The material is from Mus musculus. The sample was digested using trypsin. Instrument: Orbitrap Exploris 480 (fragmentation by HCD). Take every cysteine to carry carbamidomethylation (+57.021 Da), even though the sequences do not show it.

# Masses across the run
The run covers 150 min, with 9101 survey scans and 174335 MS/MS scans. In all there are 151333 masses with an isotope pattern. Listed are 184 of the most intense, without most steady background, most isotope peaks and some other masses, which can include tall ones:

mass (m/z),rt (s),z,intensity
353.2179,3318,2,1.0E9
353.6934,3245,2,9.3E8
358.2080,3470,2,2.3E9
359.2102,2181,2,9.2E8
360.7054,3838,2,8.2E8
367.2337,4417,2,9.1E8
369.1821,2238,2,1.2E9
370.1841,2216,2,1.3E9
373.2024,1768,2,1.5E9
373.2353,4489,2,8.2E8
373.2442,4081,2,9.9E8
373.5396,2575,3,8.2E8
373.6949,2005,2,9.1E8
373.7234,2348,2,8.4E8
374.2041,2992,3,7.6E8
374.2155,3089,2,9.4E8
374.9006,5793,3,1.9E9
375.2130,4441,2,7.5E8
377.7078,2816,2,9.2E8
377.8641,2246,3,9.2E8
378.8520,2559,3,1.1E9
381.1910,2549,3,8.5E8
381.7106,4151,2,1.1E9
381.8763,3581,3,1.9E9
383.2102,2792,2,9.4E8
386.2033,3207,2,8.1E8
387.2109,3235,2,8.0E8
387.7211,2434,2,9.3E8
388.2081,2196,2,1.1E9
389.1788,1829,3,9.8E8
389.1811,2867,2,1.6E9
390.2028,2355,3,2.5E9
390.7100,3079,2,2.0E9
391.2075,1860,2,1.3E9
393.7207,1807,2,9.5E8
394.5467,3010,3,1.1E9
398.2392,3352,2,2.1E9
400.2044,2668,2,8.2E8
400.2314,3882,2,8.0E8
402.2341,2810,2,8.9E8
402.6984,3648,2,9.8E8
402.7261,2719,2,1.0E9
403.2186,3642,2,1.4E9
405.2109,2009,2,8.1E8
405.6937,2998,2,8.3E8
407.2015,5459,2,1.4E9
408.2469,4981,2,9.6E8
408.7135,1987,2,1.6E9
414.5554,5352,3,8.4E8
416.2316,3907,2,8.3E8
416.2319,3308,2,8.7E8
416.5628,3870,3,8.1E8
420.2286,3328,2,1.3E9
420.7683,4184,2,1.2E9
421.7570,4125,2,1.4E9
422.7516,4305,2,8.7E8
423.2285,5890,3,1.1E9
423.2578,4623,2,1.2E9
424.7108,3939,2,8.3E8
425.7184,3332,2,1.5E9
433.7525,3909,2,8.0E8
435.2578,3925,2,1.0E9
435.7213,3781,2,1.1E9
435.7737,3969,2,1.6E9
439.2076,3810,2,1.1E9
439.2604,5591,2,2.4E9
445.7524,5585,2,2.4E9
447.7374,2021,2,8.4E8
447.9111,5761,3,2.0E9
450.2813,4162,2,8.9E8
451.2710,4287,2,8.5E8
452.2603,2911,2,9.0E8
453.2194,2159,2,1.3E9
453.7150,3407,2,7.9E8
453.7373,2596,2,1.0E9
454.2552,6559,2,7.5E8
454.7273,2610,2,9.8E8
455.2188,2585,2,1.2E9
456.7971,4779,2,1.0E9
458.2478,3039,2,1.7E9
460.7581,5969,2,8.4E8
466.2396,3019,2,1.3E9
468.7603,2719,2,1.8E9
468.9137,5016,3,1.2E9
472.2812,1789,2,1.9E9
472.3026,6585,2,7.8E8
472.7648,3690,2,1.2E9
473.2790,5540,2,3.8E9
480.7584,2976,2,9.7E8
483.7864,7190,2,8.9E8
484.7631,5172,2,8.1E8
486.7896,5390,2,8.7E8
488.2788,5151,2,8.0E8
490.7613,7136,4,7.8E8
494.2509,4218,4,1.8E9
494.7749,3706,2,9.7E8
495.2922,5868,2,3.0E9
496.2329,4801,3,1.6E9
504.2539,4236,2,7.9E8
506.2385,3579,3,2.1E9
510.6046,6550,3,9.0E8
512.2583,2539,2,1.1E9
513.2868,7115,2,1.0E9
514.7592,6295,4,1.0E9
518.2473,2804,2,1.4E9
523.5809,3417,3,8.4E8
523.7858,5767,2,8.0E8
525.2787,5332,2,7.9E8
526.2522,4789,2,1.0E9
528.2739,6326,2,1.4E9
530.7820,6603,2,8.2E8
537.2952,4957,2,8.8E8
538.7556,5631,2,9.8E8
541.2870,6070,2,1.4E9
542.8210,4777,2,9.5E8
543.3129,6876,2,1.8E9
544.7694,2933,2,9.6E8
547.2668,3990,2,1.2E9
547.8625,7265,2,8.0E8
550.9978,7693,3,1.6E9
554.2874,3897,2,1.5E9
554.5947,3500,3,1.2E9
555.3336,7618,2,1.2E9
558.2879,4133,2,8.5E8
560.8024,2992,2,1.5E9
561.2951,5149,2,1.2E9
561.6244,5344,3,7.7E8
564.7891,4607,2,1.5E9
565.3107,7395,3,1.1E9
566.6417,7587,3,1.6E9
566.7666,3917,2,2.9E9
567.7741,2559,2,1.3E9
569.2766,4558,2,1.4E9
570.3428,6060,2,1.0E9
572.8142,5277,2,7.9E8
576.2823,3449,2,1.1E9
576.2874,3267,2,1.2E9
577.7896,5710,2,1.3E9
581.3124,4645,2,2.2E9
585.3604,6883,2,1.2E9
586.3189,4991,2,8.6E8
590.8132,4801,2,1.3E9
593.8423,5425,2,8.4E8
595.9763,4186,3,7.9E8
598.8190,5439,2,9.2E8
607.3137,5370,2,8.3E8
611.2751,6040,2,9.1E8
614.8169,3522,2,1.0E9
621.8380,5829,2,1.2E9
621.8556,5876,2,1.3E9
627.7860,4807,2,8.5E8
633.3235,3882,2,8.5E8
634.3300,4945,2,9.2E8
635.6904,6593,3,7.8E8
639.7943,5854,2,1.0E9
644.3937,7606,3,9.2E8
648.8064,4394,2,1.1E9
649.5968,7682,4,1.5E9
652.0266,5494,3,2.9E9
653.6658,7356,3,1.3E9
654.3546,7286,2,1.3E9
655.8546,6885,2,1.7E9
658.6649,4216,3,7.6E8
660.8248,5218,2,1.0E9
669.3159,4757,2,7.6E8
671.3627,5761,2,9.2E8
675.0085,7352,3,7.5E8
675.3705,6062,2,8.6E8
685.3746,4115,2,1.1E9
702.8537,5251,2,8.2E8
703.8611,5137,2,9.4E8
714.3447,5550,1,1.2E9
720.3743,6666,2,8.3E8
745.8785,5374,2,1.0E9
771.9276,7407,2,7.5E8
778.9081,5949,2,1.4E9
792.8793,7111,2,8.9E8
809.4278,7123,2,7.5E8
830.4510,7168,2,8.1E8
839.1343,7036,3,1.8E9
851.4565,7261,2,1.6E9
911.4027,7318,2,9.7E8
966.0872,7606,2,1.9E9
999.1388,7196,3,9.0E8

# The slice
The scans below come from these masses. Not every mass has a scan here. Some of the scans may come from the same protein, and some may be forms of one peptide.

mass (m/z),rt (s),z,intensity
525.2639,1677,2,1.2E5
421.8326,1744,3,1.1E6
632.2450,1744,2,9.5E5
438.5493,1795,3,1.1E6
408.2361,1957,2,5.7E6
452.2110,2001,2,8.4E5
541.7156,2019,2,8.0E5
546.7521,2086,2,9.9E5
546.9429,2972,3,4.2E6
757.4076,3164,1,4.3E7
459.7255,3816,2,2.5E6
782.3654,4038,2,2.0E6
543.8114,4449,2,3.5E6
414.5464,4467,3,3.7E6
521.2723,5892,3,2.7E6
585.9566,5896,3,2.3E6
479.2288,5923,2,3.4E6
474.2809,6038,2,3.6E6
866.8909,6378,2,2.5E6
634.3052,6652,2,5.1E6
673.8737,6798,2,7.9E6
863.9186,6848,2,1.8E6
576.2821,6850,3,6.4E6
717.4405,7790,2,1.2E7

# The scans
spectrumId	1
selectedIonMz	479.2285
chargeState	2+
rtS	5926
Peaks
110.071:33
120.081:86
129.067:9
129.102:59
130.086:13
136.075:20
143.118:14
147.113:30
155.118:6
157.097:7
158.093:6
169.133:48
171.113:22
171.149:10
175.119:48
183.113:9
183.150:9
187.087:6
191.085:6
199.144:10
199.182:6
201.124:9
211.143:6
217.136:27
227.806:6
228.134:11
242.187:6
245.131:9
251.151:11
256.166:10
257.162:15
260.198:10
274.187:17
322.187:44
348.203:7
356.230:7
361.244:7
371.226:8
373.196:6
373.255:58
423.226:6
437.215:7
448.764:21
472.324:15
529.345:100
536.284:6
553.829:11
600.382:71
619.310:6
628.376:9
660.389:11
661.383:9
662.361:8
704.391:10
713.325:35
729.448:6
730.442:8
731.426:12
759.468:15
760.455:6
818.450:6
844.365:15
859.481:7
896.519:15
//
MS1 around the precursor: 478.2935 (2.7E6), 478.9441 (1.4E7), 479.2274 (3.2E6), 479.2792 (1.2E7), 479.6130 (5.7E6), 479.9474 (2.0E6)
Likeliest peptide: LMFEDFR
Estimated confidence: near certain
Protein: Prolyl 3-hydroxylase OGFOD1 (Ogfod1, Q3U0K8)
Labelled peaks: 120.081: immonium F, 158.093: y1-NH3, 175.119: y1, 217.136: a2, 245.131: b2, 322.187: y2, 437.215: y3, 713.325: y5, 844.365: y6

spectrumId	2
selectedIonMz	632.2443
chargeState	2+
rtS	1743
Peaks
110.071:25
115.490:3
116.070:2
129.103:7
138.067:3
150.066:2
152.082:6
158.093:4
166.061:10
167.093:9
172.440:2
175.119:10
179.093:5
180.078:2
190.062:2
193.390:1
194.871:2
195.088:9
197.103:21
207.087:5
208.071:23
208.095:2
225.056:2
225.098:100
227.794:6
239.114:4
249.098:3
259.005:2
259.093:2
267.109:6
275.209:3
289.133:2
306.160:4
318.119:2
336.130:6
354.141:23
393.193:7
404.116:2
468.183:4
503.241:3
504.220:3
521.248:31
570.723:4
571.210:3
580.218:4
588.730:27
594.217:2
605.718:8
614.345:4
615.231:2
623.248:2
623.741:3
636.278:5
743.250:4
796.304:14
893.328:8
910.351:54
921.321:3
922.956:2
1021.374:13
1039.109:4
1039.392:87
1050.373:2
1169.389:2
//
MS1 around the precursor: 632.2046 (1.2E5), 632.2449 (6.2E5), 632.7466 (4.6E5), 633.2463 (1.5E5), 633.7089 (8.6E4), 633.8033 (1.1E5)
Likeliest peptide: SHENCDQSMR
Estimated confidence: near certain
Protein: Serine/threonine-protein kinase 3 (Stk3, Q9JI10)
Labelled peaks: 110.071: immonium H, 158.093: y1-NH3, 175.119: y1, 197.103: a2, 207.087: b2-H2O, 225.098: b2, 239.114: int HE-CO, 249.098: int HE-H2O, 267.109: int HE, 289.133: y2-NH3, 306.160: y2, 336.130: b3-H2O, 354.141: b3, 393.193: y3, 468.183: b4, 503.241: y4-H2O, 504.220: y4-NH3, 521.248: y4, 580.218: y9-NH3++, 588.730: y9++, 636.278: y5, 796.304: y6, 893.328: y7-NH3, 910.351: y7, 1021.374: y8-H2O, 1039.392: y8

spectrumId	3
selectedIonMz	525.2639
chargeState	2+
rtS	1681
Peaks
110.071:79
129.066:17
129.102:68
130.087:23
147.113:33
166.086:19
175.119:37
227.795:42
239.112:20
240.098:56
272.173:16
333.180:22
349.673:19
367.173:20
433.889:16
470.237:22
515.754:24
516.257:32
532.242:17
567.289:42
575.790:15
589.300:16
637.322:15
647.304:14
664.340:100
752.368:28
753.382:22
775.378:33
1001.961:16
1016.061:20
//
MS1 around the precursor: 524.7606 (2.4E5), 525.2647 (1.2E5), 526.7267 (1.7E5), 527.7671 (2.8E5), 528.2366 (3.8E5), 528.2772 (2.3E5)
Likeliest peptide: unidentified

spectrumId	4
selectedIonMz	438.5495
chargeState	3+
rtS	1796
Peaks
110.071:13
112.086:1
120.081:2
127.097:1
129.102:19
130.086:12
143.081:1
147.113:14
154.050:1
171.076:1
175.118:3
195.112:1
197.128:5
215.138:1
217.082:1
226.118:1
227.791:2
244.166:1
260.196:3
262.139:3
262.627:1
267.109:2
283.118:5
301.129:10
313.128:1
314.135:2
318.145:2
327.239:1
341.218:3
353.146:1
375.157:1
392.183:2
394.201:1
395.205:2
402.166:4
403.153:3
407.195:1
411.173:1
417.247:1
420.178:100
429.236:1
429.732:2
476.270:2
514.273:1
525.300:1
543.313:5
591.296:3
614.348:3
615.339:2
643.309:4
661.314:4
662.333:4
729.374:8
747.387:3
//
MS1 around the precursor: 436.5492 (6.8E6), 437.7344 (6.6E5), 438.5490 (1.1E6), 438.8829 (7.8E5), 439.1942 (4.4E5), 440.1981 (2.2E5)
Likeliest peptide: KEHEQADSEIK
Estimated confidence: near certain
Protein: Thyroid hormone receptor interactor 11 (Trip11, B2RY51)
Labelled peaks: 110.071: immonium H, 129.102: y1-H2O, 130.086: y1-NH3, 147.113: y1, 260.196: y2, 262.627: b4++, 318.145: b5-NH3++, 395.205: b3, 411.173: b7-NH3++, 476.270: y4, 591.296: y5, 662.333: y6

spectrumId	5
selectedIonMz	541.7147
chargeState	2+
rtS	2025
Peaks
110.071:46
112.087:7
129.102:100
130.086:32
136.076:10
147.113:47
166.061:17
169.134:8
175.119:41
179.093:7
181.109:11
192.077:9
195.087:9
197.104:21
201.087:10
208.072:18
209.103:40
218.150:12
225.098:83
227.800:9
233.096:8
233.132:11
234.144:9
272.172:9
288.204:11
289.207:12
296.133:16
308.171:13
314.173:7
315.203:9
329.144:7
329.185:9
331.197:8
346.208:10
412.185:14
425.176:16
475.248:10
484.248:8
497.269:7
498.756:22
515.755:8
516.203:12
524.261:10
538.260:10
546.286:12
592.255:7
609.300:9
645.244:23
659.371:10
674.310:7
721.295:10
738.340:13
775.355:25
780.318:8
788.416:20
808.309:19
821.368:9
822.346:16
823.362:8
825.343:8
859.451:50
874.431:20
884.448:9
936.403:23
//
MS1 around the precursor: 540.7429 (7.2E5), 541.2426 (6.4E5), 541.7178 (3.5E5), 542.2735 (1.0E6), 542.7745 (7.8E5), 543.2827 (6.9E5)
Likeliest peptide: EMTEQCER
Estimated confidence: very likely
Protein: Thyroid hormone receptor interactor 11 (Trip11, B2RY51)
Labelled peaks: 112.087: immonium R-NH3, 175.119: y1, 233.096: a2, 592.255: y4, 721.295: y5, 822.346: y6
Another precursor seems to contribute: SHAEIAEQAK/2 at m/z 542.27, with 147.113: y1, 218.150: y2, 225.098: b2, 296.133: b3, 346.208: y3, 425.176: b4, 475.248: y4, 538.260: b5, 546.286: y5, 609.300: b6, 659.371: y6, 738.340: b7, 788.416: y7, 859.451: y8

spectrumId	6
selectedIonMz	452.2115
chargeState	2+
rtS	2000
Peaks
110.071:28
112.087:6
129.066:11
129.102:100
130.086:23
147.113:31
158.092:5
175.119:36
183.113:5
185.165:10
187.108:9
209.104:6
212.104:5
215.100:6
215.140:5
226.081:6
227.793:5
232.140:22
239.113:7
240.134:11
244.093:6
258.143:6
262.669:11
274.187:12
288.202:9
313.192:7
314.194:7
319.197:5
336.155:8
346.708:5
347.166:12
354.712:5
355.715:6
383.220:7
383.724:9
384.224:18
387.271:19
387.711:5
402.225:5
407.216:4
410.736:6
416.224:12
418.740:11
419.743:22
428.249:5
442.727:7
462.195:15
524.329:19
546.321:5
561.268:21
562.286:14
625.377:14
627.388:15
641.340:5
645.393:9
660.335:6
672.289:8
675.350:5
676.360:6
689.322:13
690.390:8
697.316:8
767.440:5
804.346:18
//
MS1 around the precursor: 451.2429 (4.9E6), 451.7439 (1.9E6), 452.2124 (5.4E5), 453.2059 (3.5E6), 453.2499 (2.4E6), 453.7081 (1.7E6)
Likeliest peptide: VDQVDDGR
Estimated confidence: near certain
Protein: SUN domain-containing protein 1 (Sun1, Q9D666)
Labelled peaks: 112.087: immonium R-NH3, 158.092: y1-NH3, 175.119: y1, 187.108: a2, 215.100: b2, 232.140: y2, 336.155: y6-H2O++, 347.166: y3, 462.195: y4, 561.268: y5, 672.289: b6, 689.322: y6, 804.346: y7

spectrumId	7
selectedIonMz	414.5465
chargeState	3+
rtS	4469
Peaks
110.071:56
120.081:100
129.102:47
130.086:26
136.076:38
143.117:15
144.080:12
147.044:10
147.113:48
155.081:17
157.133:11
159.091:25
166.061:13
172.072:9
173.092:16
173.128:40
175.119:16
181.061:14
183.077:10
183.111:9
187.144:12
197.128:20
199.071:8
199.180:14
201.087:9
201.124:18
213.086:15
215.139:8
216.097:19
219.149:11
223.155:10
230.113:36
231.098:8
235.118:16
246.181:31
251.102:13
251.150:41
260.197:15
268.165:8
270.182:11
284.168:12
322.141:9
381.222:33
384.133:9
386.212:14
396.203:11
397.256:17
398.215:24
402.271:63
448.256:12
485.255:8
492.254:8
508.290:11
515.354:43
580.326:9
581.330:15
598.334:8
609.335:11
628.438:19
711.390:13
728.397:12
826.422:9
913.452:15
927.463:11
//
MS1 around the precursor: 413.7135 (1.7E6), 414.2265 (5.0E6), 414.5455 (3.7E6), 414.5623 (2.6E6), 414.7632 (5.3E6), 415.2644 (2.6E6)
Likeliest peptide: SQLSDWQHLK
Estimated confidence: near certain
Protein: SUN domain-containing protein 1 (Sun1, Q9D666)
Labelled peaks: 110.071: immonium H, 129.102: y1-H2O, 130.086: y1-NH3, 147.113: y1, 159.091: immonium W, 199.071: b2-NH3, 216.097: b2, 260.197: y2, 397.256: y3, 508.290: y4-NH3, 711.390: y5, 826.422: y6, 913.452: y7

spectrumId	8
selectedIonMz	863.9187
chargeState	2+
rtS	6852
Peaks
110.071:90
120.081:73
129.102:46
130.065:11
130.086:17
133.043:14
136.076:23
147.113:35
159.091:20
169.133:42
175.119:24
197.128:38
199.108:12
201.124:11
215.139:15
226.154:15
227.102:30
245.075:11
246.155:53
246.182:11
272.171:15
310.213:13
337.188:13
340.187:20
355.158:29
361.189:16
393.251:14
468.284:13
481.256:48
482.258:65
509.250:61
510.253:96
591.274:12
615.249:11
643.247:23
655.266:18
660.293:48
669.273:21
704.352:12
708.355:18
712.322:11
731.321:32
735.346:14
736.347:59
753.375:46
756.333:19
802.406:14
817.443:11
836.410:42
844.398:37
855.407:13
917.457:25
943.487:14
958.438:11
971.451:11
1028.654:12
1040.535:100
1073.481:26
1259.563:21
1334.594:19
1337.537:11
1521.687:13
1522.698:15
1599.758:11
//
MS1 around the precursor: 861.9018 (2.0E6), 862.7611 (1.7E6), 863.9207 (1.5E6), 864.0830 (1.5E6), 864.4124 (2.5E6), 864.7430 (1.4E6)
Likeliest peptide: KPELWSDDFTDFVK
Estimated confidence: near certain
Protein: Serine/threonine-protein kinase 3 (Stk3, Q9JI10)
Labelled peaks: 120.081: immonium F, 129.102: y1-H2O, 130.086: y1-NH3, 147.113: y1, 159.091: immonium W, 226.154: b2, 246.182: y2, 337.188: b3-H2O, 393.251: y3, 468.284: b4, 855.407: precursor-NH3++, 971.451: b8, 1073.481: y9, 1259.563: y10, 1334.594: b11

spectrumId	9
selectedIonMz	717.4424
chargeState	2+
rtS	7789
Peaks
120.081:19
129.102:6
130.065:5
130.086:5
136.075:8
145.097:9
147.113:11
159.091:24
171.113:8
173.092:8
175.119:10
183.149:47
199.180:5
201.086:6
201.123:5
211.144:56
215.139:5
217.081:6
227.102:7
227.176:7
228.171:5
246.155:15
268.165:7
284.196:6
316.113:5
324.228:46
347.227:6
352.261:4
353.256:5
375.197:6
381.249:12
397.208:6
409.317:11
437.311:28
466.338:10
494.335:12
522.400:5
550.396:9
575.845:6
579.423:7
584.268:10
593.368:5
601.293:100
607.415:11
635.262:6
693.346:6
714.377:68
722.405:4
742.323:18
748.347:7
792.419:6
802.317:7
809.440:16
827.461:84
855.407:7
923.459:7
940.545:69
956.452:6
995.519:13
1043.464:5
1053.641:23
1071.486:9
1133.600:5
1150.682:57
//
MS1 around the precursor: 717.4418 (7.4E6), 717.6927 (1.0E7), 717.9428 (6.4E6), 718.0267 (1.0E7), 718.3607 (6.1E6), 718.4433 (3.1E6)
Likeliest peptide: LGLPLLLLPEEAR
Estimated confidence: near certain
Protein: tRNA-splicing endonuclease subunit Sen34 (Tsen34, Q8BMZ5)
Labelled peaks: 171.113: b2, 173.092: int EA-CO, 175.119: y1, 183.149: int LP-CO, 199.180: int LL-CO, 201.086: int EA, 211.144: int LP, 227.102: int PE, 227.176: int LL, 246.155: y2, 268.165: int GLP, 284.196: b3, 324.228: int LPL, 353.256: a4, 375.197: y3, 381.249: b4, 437.311: int LPLL, 466.338: a5, 494.335: b5, 550.396: int PLLLL, 575.845: y10++, 579.423: a6, 584.268: y5-NH3, 601.293: y5, 607.415: b6, 714.377: y6, 827.461: y7, 940.545: y8, 1150.682: y10
Another precursor seems to contribute: GGSDPETTGIQIWSEVFTVK/3 at m/z 717.69, with 147.113: y1, 347.227: y3, 593.368: y5, 722.405: y6, 802.317: b9, 809.440: y7, 995.519: y8, 1043.464: b11

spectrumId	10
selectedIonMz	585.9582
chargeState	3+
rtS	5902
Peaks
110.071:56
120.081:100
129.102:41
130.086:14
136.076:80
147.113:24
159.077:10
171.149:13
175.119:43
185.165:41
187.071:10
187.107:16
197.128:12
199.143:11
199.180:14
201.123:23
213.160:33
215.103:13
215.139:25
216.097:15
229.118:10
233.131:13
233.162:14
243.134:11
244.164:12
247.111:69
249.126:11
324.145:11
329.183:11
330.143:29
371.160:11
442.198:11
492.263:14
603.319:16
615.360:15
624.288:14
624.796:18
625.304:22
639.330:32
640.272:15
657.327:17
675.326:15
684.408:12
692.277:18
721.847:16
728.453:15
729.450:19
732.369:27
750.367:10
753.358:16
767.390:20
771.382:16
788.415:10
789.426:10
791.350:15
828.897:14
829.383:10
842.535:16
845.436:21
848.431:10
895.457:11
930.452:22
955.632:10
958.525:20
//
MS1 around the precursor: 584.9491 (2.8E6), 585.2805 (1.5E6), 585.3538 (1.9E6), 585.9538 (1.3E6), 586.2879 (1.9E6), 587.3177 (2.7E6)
Likeliest peptide: HMIEEIVLVDDASER
Estimated confidence: very likely
Protein: Polypeptide N-acetylgalactosaminyltransferase 1 (Galnt1, O08912)
Labelled peaks: 110.071: immonium H, 175.119: y1, 247.111: b4-H2O++, 640.272: b5, 692.277: y6, 753.358: b6, 791.350: y7

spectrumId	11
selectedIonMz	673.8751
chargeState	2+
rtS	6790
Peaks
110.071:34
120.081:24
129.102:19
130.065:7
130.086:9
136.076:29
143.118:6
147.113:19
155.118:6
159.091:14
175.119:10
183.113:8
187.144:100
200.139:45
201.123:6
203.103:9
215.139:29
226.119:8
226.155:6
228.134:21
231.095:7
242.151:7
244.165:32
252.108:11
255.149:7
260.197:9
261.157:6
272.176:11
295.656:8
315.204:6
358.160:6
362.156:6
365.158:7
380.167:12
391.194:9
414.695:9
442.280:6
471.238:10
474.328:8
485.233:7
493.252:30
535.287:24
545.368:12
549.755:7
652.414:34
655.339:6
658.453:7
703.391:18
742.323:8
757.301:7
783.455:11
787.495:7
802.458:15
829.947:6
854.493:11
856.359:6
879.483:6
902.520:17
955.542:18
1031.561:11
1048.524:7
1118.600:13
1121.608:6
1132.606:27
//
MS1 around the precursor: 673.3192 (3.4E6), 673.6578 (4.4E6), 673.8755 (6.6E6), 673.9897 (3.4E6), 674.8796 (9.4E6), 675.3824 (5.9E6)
Likeliest peptide: TLTEDEIATILK
Estimated confidence: near certain
Protein: Serine/threonine-protein kinase 3 (Stk3, Q9JI10)
Labelled peaks: 129.102: y1-H2O, 130.086: y1-NH3, 147.113: y1, 187.144: a2, 215.139: b2, 260.197: y2, 358.160: int DEI, 474.328: y4, 545.368: y5, 658.453: y6, 787.495: y7, 902.520: y8, 1031.561: y9, 1132.606: y10
Another precursor seems to contribute: NLYTAMPLPIGR/2 at m/z 673.37, with 175.119: y1, 228.134: b2, 391.194: b3, 442.280: y4, 652.414: y6, 783.455: y7, 854.493: y8, 955.542: y9, 1118.600: y10

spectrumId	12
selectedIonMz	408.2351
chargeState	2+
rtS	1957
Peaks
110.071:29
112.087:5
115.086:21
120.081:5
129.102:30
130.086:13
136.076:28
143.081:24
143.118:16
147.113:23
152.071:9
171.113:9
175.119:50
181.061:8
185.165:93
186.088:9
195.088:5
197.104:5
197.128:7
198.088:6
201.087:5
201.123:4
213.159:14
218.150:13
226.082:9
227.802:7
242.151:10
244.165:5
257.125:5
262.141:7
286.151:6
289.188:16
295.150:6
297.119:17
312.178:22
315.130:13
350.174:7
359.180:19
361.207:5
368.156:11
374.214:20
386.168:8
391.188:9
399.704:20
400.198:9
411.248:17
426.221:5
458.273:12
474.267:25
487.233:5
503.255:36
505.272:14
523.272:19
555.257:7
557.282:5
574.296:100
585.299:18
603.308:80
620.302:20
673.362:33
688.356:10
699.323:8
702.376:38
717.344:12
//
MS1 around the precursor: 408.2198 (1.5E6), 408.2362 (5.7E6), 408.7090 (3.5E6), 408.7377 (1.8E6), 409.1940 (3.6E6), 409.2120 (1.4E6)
Likeliest peptide: IVEGQAAK
Estimated confidence: near certain
Protein: tRNA-splicing endonuclease subunit Sen34 (Tsen34, Q8BMZ5)
Labelled peaks: 129.102: y1-H2O, 130.086: y1-NH3, 147.113: y1, 185.165: a2, 201.123: y2-NH3, 213.159: b2, 218.150: y2, 257.125: int GQA, 289.188: y3, 297.119: int EGQ-H2O, 315.130: int EGQ, 386.168: int EGQA, 474.267: y5, 585.299: y6-H2O, 603.308: y6, 702.376: y7

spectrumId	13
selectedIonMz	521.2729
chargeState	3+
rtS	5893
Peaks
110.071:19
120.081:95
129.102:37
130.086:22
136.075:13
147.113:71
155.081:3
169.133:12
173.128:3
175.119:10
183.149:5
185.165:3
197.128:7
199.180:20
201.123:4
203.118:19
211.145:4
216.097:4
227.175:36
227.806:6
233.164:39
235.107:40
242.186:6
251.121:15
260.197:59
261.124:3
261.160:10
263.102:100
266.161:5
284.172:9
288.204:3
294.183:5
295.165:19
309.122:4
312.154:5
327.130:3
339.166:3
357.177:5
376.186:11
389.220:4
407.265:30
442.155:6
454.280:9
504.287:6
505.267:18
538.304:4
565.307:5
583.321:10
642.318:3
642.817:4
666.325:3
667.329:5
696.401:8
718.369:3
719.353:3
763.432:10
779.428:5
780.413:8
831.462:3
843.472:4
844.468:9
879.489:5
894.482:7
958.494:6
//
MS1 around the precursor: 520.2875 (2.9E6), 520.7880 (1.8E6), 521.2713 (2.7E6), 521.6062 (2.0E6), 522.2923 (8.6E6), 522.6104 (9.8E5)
Likeliest peptide: FIQSQDFLEGLHK
Estimated confidence: near certain
Protein: Prolyl 3-hydroxylase OGFOD1 (Ogfod1, Q3U0K8)
Labelled peaks: 110.071: immonium H, 120.081: immonium F, 129.102: y1-H2O, 130.086: y1-NH3, 147.113: y1, 233.164: a2, 261.160: b2, 266.161: y2-H2O, 284.172: y2, 376.186: int DFL, 389.220: b3, 454.280: y4, 565.307: y5-H2O, 583.321: y5, 642.318: y11-H2O++, 642.817: y11-NH3++, 696.401: y6, 843.472: y7, 958.494: y8

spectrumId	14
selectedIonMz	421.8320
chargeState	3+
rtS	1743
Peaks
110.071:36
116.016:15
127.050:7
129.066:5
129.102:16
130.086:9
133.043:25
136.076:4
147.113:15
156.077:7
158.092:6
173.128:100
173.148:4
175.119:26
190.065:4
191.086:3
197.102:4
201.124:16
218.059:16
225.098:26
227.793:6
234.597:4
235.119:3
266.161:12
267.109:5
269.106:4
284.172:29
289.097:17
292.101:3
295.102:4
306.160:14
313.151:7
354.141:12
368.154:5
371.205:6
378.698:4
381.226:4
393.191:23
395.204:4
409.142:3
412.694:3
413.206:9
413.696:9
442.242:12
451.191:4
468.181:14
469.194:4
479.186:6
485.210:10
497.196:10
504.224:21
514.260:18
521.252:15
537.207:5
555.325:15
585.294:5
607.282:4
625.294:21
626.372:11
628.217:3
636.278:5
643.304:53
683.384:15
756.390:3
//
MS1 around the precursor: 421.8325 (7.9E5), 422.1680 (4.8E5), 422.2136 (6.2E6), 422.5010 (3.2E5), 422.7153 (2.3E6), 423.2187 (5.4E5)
Same neutral mass as scan 2, at another charge and at about the same time. Shared peaks include that scan's b2, b3, b4, y1, y2, y3, y4 and y5.
Likeliest peptide: SHENCDQSMR
Estimated confidence: near certain
Protein: Serine/threonine-protein kinase 3 (Stk3, Q9JI10)
Labelled peaks: 110.071: immonium H, 133.043: immonium C(cam), 158.092: y1-NH3, 175.119: y1, 197.102: y3++, 225.098: b2, 234.597: b4++, 306.160: y2, 354.141: b3, 393.191: y3, 468.181: b4, 504.224: y4-NH3, 521.252: y4, 628.217: b5, 636.278: y5

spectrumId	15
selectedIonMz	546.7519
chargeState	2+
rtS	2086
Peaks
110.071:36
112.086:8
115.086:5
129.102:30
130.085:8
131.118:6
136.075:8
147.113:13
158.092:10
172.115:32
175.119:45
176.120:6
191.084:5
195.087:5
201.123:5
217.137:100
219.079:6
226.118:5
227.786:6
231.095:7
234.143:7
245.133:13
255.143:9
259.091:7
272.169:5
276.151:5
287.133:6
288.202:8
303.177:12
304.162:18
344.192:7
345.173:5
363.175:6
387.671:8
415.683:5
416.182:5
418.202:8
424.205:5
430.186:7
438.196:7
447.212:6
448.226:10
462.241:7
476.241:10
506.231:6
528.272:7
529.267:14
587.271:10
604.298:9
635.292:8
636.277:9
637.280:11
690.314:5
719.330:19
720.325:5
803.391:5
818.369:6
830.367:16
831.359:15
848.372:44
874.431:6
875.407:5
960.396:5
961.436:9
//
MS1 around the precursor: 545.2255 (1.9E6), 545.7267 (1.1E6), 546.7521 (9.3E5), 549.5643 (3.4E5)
Likeliest peptide: MIEDQNQSK
Estimated confidence: near certain
Protein: Thyroid hormone receptor interactor 11 (Trip11, B2RY51)
Labelled peaks: 129.102: y1-H2O, 130.085: y1-NH3, 147.113: y1, 217.137: a2, 234.143: y2, 245.133: b2, 344.192: y3-H2O, 345.173: y3-NH3, 415.683: y7-H2O++, 416.182: y7-NH3++, 476.241: y4, 587.271: y5-NH3, 604.298: y5, 719.330: y6, 830.367: y7-H2O, 831.359: y7-NH3, 848.372: y7

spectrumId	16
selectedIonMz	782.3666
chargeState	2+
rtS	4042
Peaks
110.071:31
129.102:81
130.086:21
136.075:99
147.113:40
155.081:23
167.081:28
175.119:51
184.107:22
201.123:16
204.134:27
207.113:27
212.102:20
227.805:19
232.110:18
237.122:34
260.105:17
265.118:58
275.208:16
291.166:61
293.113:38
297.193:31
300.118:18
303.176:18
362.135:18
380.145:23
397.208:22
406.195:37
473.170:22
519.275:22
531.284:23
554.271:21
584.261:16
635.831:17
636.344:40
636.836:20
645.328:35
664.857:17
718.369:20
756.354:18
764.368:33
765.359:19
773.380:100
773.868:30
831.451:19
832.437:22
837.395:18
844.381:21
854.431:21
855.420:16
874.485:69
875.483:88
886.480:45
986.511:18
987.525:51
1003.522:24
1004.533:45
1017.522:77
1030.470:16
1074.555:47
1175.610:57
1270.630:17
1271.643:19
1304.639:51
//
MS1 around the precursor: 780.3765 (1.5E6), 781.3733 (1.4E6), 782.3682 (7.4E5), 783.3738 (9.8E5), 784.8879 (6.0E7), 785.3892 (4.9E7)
Likeliest peptide: QMETSTLQNEVQR
Estimated confidence: very likely
Protein: Thyroid hormone receptor interactor 11 (Trip11, B2RY51)
Labelled peaks: 175.119: y1, 232.110: a2, 260.105: b2, 303.176: y2, 362.135: int MET, 473.170: b4-NH3, 531.284: y4, 645.328: y5, 756.354: y6-NH3, 773.380: y6, 773.868: precursor-NH3++, 886.480: y7, 987.525: y8, 1074.555: y9, 1175.610: y10, 1304.639: y11

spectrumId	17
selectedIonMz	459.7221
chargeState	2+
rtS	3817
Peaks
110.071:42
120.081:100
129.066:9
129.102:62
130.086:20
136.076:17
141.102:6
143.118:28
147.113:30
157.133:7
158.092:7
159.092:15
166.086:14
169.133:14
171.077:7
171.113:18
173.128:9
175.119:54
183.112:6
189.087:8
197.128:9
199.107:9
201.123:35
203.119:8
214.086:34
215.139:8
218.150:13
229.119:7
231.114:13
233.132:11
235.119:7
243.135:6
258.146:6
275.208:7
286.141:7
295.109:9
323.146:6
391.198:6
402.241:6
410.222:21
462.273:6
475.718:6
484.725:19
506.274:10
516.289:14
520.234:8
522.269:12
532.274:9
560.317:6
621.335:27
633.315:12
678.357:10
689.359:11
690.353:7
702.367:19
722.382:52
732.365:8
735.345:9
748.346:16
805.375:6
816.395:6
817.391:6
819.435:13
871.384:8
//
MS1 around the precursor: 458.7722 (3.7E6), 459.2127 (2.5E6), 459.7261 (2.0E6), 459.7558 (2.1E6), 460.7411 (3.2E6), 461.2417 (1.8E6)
Likeliest peptide: TDWNNIR
Estimated confidence: very likely
Protein: Citron Rho-interacting kinase (Cit, P49025)
Labelled peaks: 158.092: y1-NH3, 159.092: immonium W, 175.119: y1, 189.087: a2, 402.241: y3, 516.289: y4, 702.367: y5, 817.391: y6

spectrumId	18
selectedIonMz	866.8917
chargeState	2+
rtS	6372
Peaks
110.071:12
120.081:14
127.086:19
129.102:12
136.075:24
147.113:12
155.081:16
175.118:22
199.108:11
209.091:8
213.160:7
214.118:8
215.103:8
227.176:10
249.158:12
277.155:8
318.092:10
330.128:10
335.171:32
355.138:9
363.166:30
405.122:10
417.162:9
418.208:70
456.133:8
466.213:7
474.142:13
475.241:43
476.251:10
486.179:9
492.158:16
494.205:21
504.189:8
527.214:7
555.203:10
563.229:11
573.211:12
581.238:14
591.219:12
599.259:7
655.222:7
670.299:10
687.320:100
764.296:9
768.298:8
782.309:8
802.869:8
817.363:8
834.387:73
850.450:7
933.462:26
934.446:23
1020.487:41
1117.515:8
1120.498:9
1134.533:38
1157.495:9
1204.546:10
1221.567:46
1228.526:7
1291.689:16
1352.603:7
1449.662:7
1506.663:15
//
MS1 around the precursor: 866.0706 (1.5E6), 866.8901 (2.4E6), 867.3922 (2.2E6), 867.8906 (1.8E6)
Likeliest peptide: EPGPMSNSVFPDNWR
Estimated confidence: near certain
Protein: Serine/threonine-protein kinase 3 (Stk3, Q9JI10)
Labelled peaks: 120.081: immonium F, 127.086: int PG-CO, 155.081: int PG, 175.118: y1, 199.108: a2, 209.091: b2-H2O, 363.166: b4-H2O, 475.241: y3, 494.205: b5-H2O, 581.238: b6-H2O, 670.299: y5-NH3, 687.320: y5, 782.309: b8-H2O, 817.363: y6-NH3, 834.387: y6, 933.462: y7, 1020.487: y8, 1117.515: y9-NH3, 1134.533: y9, 1204.546: y10-NH3, 1221.567: y10, 1352.603: y11, 1449.662: y12, 1506.663: y13

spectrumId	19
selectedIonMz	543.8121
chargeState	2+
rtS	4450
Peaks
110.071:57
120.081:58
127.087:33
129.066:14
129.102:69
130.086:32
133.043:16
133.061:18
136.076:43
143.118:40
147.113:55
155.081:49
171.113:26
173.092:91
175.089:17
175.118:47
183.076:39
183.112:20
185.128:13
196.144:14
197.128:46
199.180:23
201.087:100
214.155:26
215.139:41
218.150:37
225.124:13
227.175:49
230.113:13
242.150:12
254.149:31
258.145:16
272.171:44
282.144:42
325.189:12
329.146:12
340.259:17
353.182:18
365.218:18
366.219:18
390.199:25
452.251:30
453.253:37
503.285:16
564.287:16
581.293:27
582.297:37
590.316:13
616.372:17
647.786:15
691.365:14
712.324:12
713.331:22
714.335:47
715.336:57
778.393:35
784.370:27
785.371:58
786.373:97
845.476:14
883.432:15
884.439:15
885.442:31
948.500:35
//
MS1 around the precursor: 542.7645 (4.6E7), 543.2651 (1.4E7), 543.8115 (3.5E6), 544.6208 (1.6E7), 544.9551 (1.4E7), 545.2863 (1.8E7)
Likeliest peptide: QLTQLINEK
Estimated confidence: very likely
Protein: Thyroid hormone receptor interactor 11 (Trip11, B2RY51)
Labelled peaks: 129.102: y1-H2O, 130.086: y1-NH3, 147.113: y1, 214.155: a2, 225.124: b2-NH3, 242.150: b2, 258.145: y2-H2O, 325.189: b3-H2O, 390.199: y3, 453.253: b4-H2O, 503.285: y4, 616.372: y5, 845.476: y7
Another precursor seems to contribute: ELAEQLGLSTGEKEK/3 at m/z 544.62, with 590.316: y5, 691.365: y6, 778.393: y7, 948.500: y9

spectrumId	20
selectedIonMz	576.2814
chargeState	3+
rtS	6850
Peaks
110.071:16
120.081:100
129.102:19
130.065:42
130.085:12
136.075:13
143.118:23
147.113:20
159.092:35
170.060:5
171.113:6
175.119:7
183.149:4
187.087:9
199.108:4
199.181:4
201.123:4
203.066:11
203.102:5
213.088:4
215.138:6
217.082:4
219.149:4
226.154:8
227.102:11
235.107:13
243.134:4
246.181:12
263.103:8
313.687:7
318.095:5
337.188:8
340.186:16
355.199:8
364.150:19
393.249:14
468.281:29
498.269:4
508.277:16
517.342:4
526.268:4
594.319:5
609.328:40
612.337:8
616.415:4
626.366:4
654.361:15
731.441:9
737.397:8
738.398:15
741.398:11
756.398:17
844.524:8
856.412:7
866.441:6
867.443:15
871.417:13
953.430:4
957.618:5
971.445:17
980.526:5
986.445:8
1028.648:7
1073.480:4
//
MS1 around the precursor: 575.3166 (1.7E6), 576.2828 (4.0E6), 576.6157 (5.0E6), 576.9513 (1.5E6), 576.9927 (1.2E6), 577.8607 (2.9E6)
Same neutral mass as scan 8, in a different charge state and at about the same time. Shared peaks include that scan's b2, b4, b8, y1, y2, y3 and y9.
Likeliest peptide: KPELWSDDFTDFVK
Estimated confidence: near certain
Protein: Serine/threonine-protein kinase 3 (Stk3, Q9JI10)
Labelled peaks: 120.081: immonium F, 129.102: y1-H2O, 130.085: y1-NH3, 147.113: y1, 159.092: immonium W, 199.108: int PE-CO, 203.066: int SD, 215.138: int EL-CO, 217.082: int TD, 226.154: b2, 227.102: int PE, 235.107: int DF-CO, 243.134: int EL, 246.181: y2, 263.103: int DF, 318.095: int SDD, 337.188: b3-H2O, 340.186: int PEL, 355.199: b3, 364.150: int DFT, 393.249: y3, 468.281: b4, 508.277: y4, 526.268: int PELW, 609.328: y5, 626.366: a5, 654.361: b5, 741.398: b6, 756.398: y6, 856.412: b7, 871.417: y7, 953.430: b8-H2O, 971.445: b8, 986.445: y8, 1073.480: y9
Another precursor seems to contribute: GIGTNEQAIIDVLTKR/3 at m/z 576.66, with 171.113: b2, 175.119: y1, 517.342: y4, 616.415: y5, 731.441: y6, 844.524: y7, 1028.648: y9

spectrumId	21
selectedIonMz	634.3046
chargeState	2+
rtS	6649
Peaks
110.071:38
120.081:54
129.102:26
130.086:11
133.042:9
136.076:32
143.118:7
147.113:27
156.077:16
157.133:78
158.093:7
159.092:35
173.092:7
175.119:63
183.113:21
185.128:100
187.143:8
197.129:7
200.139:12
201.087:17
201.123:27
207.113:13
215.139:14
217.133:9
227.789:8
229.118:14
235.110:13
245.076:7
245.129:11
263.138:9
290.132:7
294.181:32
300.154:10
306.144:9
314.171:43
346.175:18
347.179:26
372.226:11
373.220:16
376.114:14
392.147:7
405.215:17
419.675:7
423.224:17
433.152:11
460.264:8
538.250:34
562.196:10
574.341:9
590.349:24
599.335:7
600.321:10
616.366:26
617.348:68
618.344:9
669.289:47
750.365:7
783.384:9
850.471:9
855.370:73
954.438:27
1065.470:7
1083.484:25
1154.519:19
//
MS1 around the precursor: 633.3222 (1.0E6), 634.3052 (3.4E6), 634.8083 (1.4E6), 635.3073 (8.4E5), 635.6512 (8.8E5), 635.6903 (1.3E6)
Likeliest peptide: LAEVWMDEFK
Estimated confidence: near certain
Protein: Polypeptide N-acetylgalactosaminyltransferase 1 (Galnt1, O08912) (or a close relative)
Labelled peaks: 120.081: immonium F, 129.102: y1-H2O, 130.086: y1-NH3, 147.113: y1, 157.133: a2, 159.092: immonium W, 173.092: int AE-CO, 185.128: b2, 201.087: int AE, 201.123: int EV-CO, 229.118: int EV, 245.076: int DE, 294.181: y2, 300.154: int AEV, 314.171: b3, 376.114: int MDE, 392.147: int DEF, 405.215: y3-H2O, 419.675: y6-NH3++, 423.224: y3, 433.152: int WMD, 538.250: y4, 562.196: int WMDE, 669.289: y5, 855.370: y6, 954.438: y7, 1065.470: y8-H2O, 1083.484: y8, 1154.519: y9

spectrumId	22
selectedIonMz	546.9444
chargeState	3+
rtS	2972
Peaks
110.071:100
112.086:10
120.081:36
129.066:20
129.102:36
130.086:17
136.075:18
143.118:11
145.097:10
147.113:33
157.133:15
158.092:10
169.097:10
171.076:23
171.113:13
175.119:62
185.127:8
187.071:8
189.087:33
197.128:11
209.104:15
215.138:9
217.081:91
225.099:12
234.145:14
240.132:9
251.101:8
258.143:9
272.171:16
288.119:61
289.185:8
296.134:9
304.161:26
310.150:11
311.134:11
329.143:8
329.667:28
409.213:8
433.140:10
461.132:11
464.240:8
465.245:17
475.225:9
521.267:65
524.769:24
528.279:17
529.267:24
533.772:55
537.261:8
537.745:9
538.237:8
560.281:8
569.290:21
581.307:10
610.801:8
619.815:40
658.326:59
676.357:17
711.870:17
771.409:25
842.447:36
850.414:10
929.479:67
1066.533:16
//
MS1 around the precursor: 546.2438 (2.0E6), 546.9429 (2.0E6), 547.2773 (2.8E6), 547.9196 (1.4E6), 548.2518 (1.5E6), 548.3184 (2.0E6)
Likeliest peptide: TDALTAHSAIHGTTSR
Estimated confidence: near certain
Protein: SUN domain-containing protein 1 (Sun1, Q9D666)
Labelled peaks: 110.071: immonium H, 112.086: immonium R-NH3, 157.133: int AL-CO, 158.092: y1-NH3, 175.119: y1, 185.127: int AL, 187.071: int DA, 189.087: a2, 197.128: int LT-H2O, 209.104: int AH, 215.138: int LT, 217.081: b2, 225.099: int HS, 288.119: b3, 296.134: int AHS, 310.150: int TAH, 329.667: y6++, 465.245: y9++, 521.267: y5, 524.769: y10-H2O++, 533.772: y10++, 560.281: y11-H2O++, 569.290: y11++, 619.815: y12++, 658.326: y6, 676.357: y13++, 711.870: y14++, 771.409: y7, 842.447: y8, 929.479: y9, 1066.533: y10

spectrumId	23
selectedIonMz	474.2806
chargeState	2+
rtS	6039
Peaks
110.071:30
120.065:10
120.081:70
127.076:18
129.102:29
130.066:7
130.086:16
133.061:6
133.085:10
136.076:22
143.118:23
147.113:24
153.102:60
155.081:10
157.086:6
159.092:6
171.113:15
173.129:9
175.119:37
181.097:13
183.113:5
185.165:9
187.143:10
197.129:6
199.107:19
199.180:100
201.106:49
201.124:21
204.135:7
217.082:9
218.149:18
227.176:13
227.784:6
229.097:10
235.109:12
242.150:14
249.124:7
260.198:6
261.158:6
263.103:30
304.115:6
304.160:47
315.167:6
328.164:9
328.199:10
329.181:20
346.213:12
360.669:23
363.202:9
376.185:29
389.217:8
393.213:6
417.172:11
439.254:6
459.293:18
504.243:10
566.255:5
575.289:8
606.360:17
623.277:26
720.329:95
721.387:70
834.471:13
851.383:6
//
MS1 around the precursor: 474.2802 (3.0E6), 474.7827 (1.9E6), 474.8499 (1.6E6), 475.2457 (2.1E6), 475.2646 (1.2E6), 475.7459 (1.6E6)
Likeliest peptide: LIDFLQAK
Estimated confidence: near certain
Protein: Citron Rho-interacting kinase (Cit, P49025)
Labelled peaks: 120.081: immonium F, 129.102: y1-H2O, 130.086: y1-NH3, 147.113: y1, 199.180: a2, 201.124: y2-NH3, 218.149: y2, 227.176: b2, 328.199: y3-H2O, 329.181: y3-NH3, 376.185: int IDF, 389.217: int FLQ, 459.293: y4, 504.243: int DFLQ, 606.360: y5, 721.387: y6, 834.471: y7

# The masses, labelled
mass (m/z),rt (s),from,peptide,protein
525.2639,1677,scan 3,unknown,-
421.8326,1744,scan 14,SHENCDQSMR,Stk3
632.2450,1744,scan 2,SHENCDQSMR,Stk3
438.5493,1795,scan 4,KEHEQADSEIK,Trip11
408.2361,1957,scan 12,IVEGQAAK,Tsen34
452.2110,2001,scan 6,VDQVDDGR,Sun1
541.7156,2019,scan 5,EMTEQCER,Trip11
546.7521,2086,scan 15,MIEDQNQSK,Trip11
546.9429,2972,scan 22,TDALTAHSAIHGTTSR,Sun1
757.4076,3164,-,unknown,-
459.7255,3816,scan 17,TDWNNIR,Cit
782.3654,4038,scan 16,QMETSTLQNEVQR,Trip11
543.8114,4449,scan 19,QLTQLINEK,Trip11
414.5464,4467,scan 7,SQLSDWQHLK,Sun1
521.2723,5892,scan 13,FIQSQDFLEGLHK,Ogfod1
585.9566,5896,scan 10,HMIEEIVLVDDASER,Galnt1
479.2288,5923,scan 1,LMFEDFR,Ogfod1
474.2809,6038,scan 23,LIDFLQAK,Cit
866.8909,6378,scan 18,EPGPMSNSVFPDNWR,Stk3
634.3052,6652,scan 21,LAEVWMDEFK,Galnt1 (or a close relative)
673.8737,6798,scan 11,TLTEDEIATILK,Stk3
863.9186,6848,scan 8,KPELWSDDFTDFVK,Stk3
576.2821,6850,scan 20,KPELWSDDFTDFVK,Stk3
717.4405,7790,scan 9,LGLPLLLLPEEAR,Tsen34

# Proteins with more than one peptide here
- Scans 1 and 13: 2 peptides of Prolyl 3-hydroxylase OGFOD1 (Ogfod1, Q3U0K8). These scans cover residues 69-81 and 118-124 of its 545 residues.
- Scans 2, 8, 11, 14, 18 and 20: 4 peptides of Serine/threonine-protein kinase 3 (Stk3, Q9JI10). These scans cover residues 117-128, 243-256 and 412-436 of its 497 residues.
- Scans 4, 5, 15, 16 and 19: 5 peptides of Thyroid hormone receptor interactor 11 (Trip11, B2RY51). These scans cover residues 345-352, 802-810, 915-923, 1383-1393 and 1554-1566 of its 1976 residues.
- Scans 6, 7 and 22: 3 peptides of SUN domain-containing protein 1 (Sun1, Q9D666). These scans cover residues 195-210, 522-529 and 623-632 of its 913 residues.
- Scans 9 and 12: 2 peptides of tRNA-splicing endonuclease subunit Sen34 (Tsen34, Q8BMZ5). These scans cover residues 46-58 and 116-123 of its 316 residues.
- Scans 10 and 21: 2 peptides of Polypeptide N-acetylgalactosaminyltransferase 1 (Galnt1, O08912). These scans cover residues 146-160 and 369-378 of its 559 residues. 1 of the peptides could also come from a close relative.
- Scans 17 and 23: 2 peptides of Citron Rho-interacting kinase (Cit, P49025). These scans cover residues 362-368 and 1263-1270 of its 2055 residues.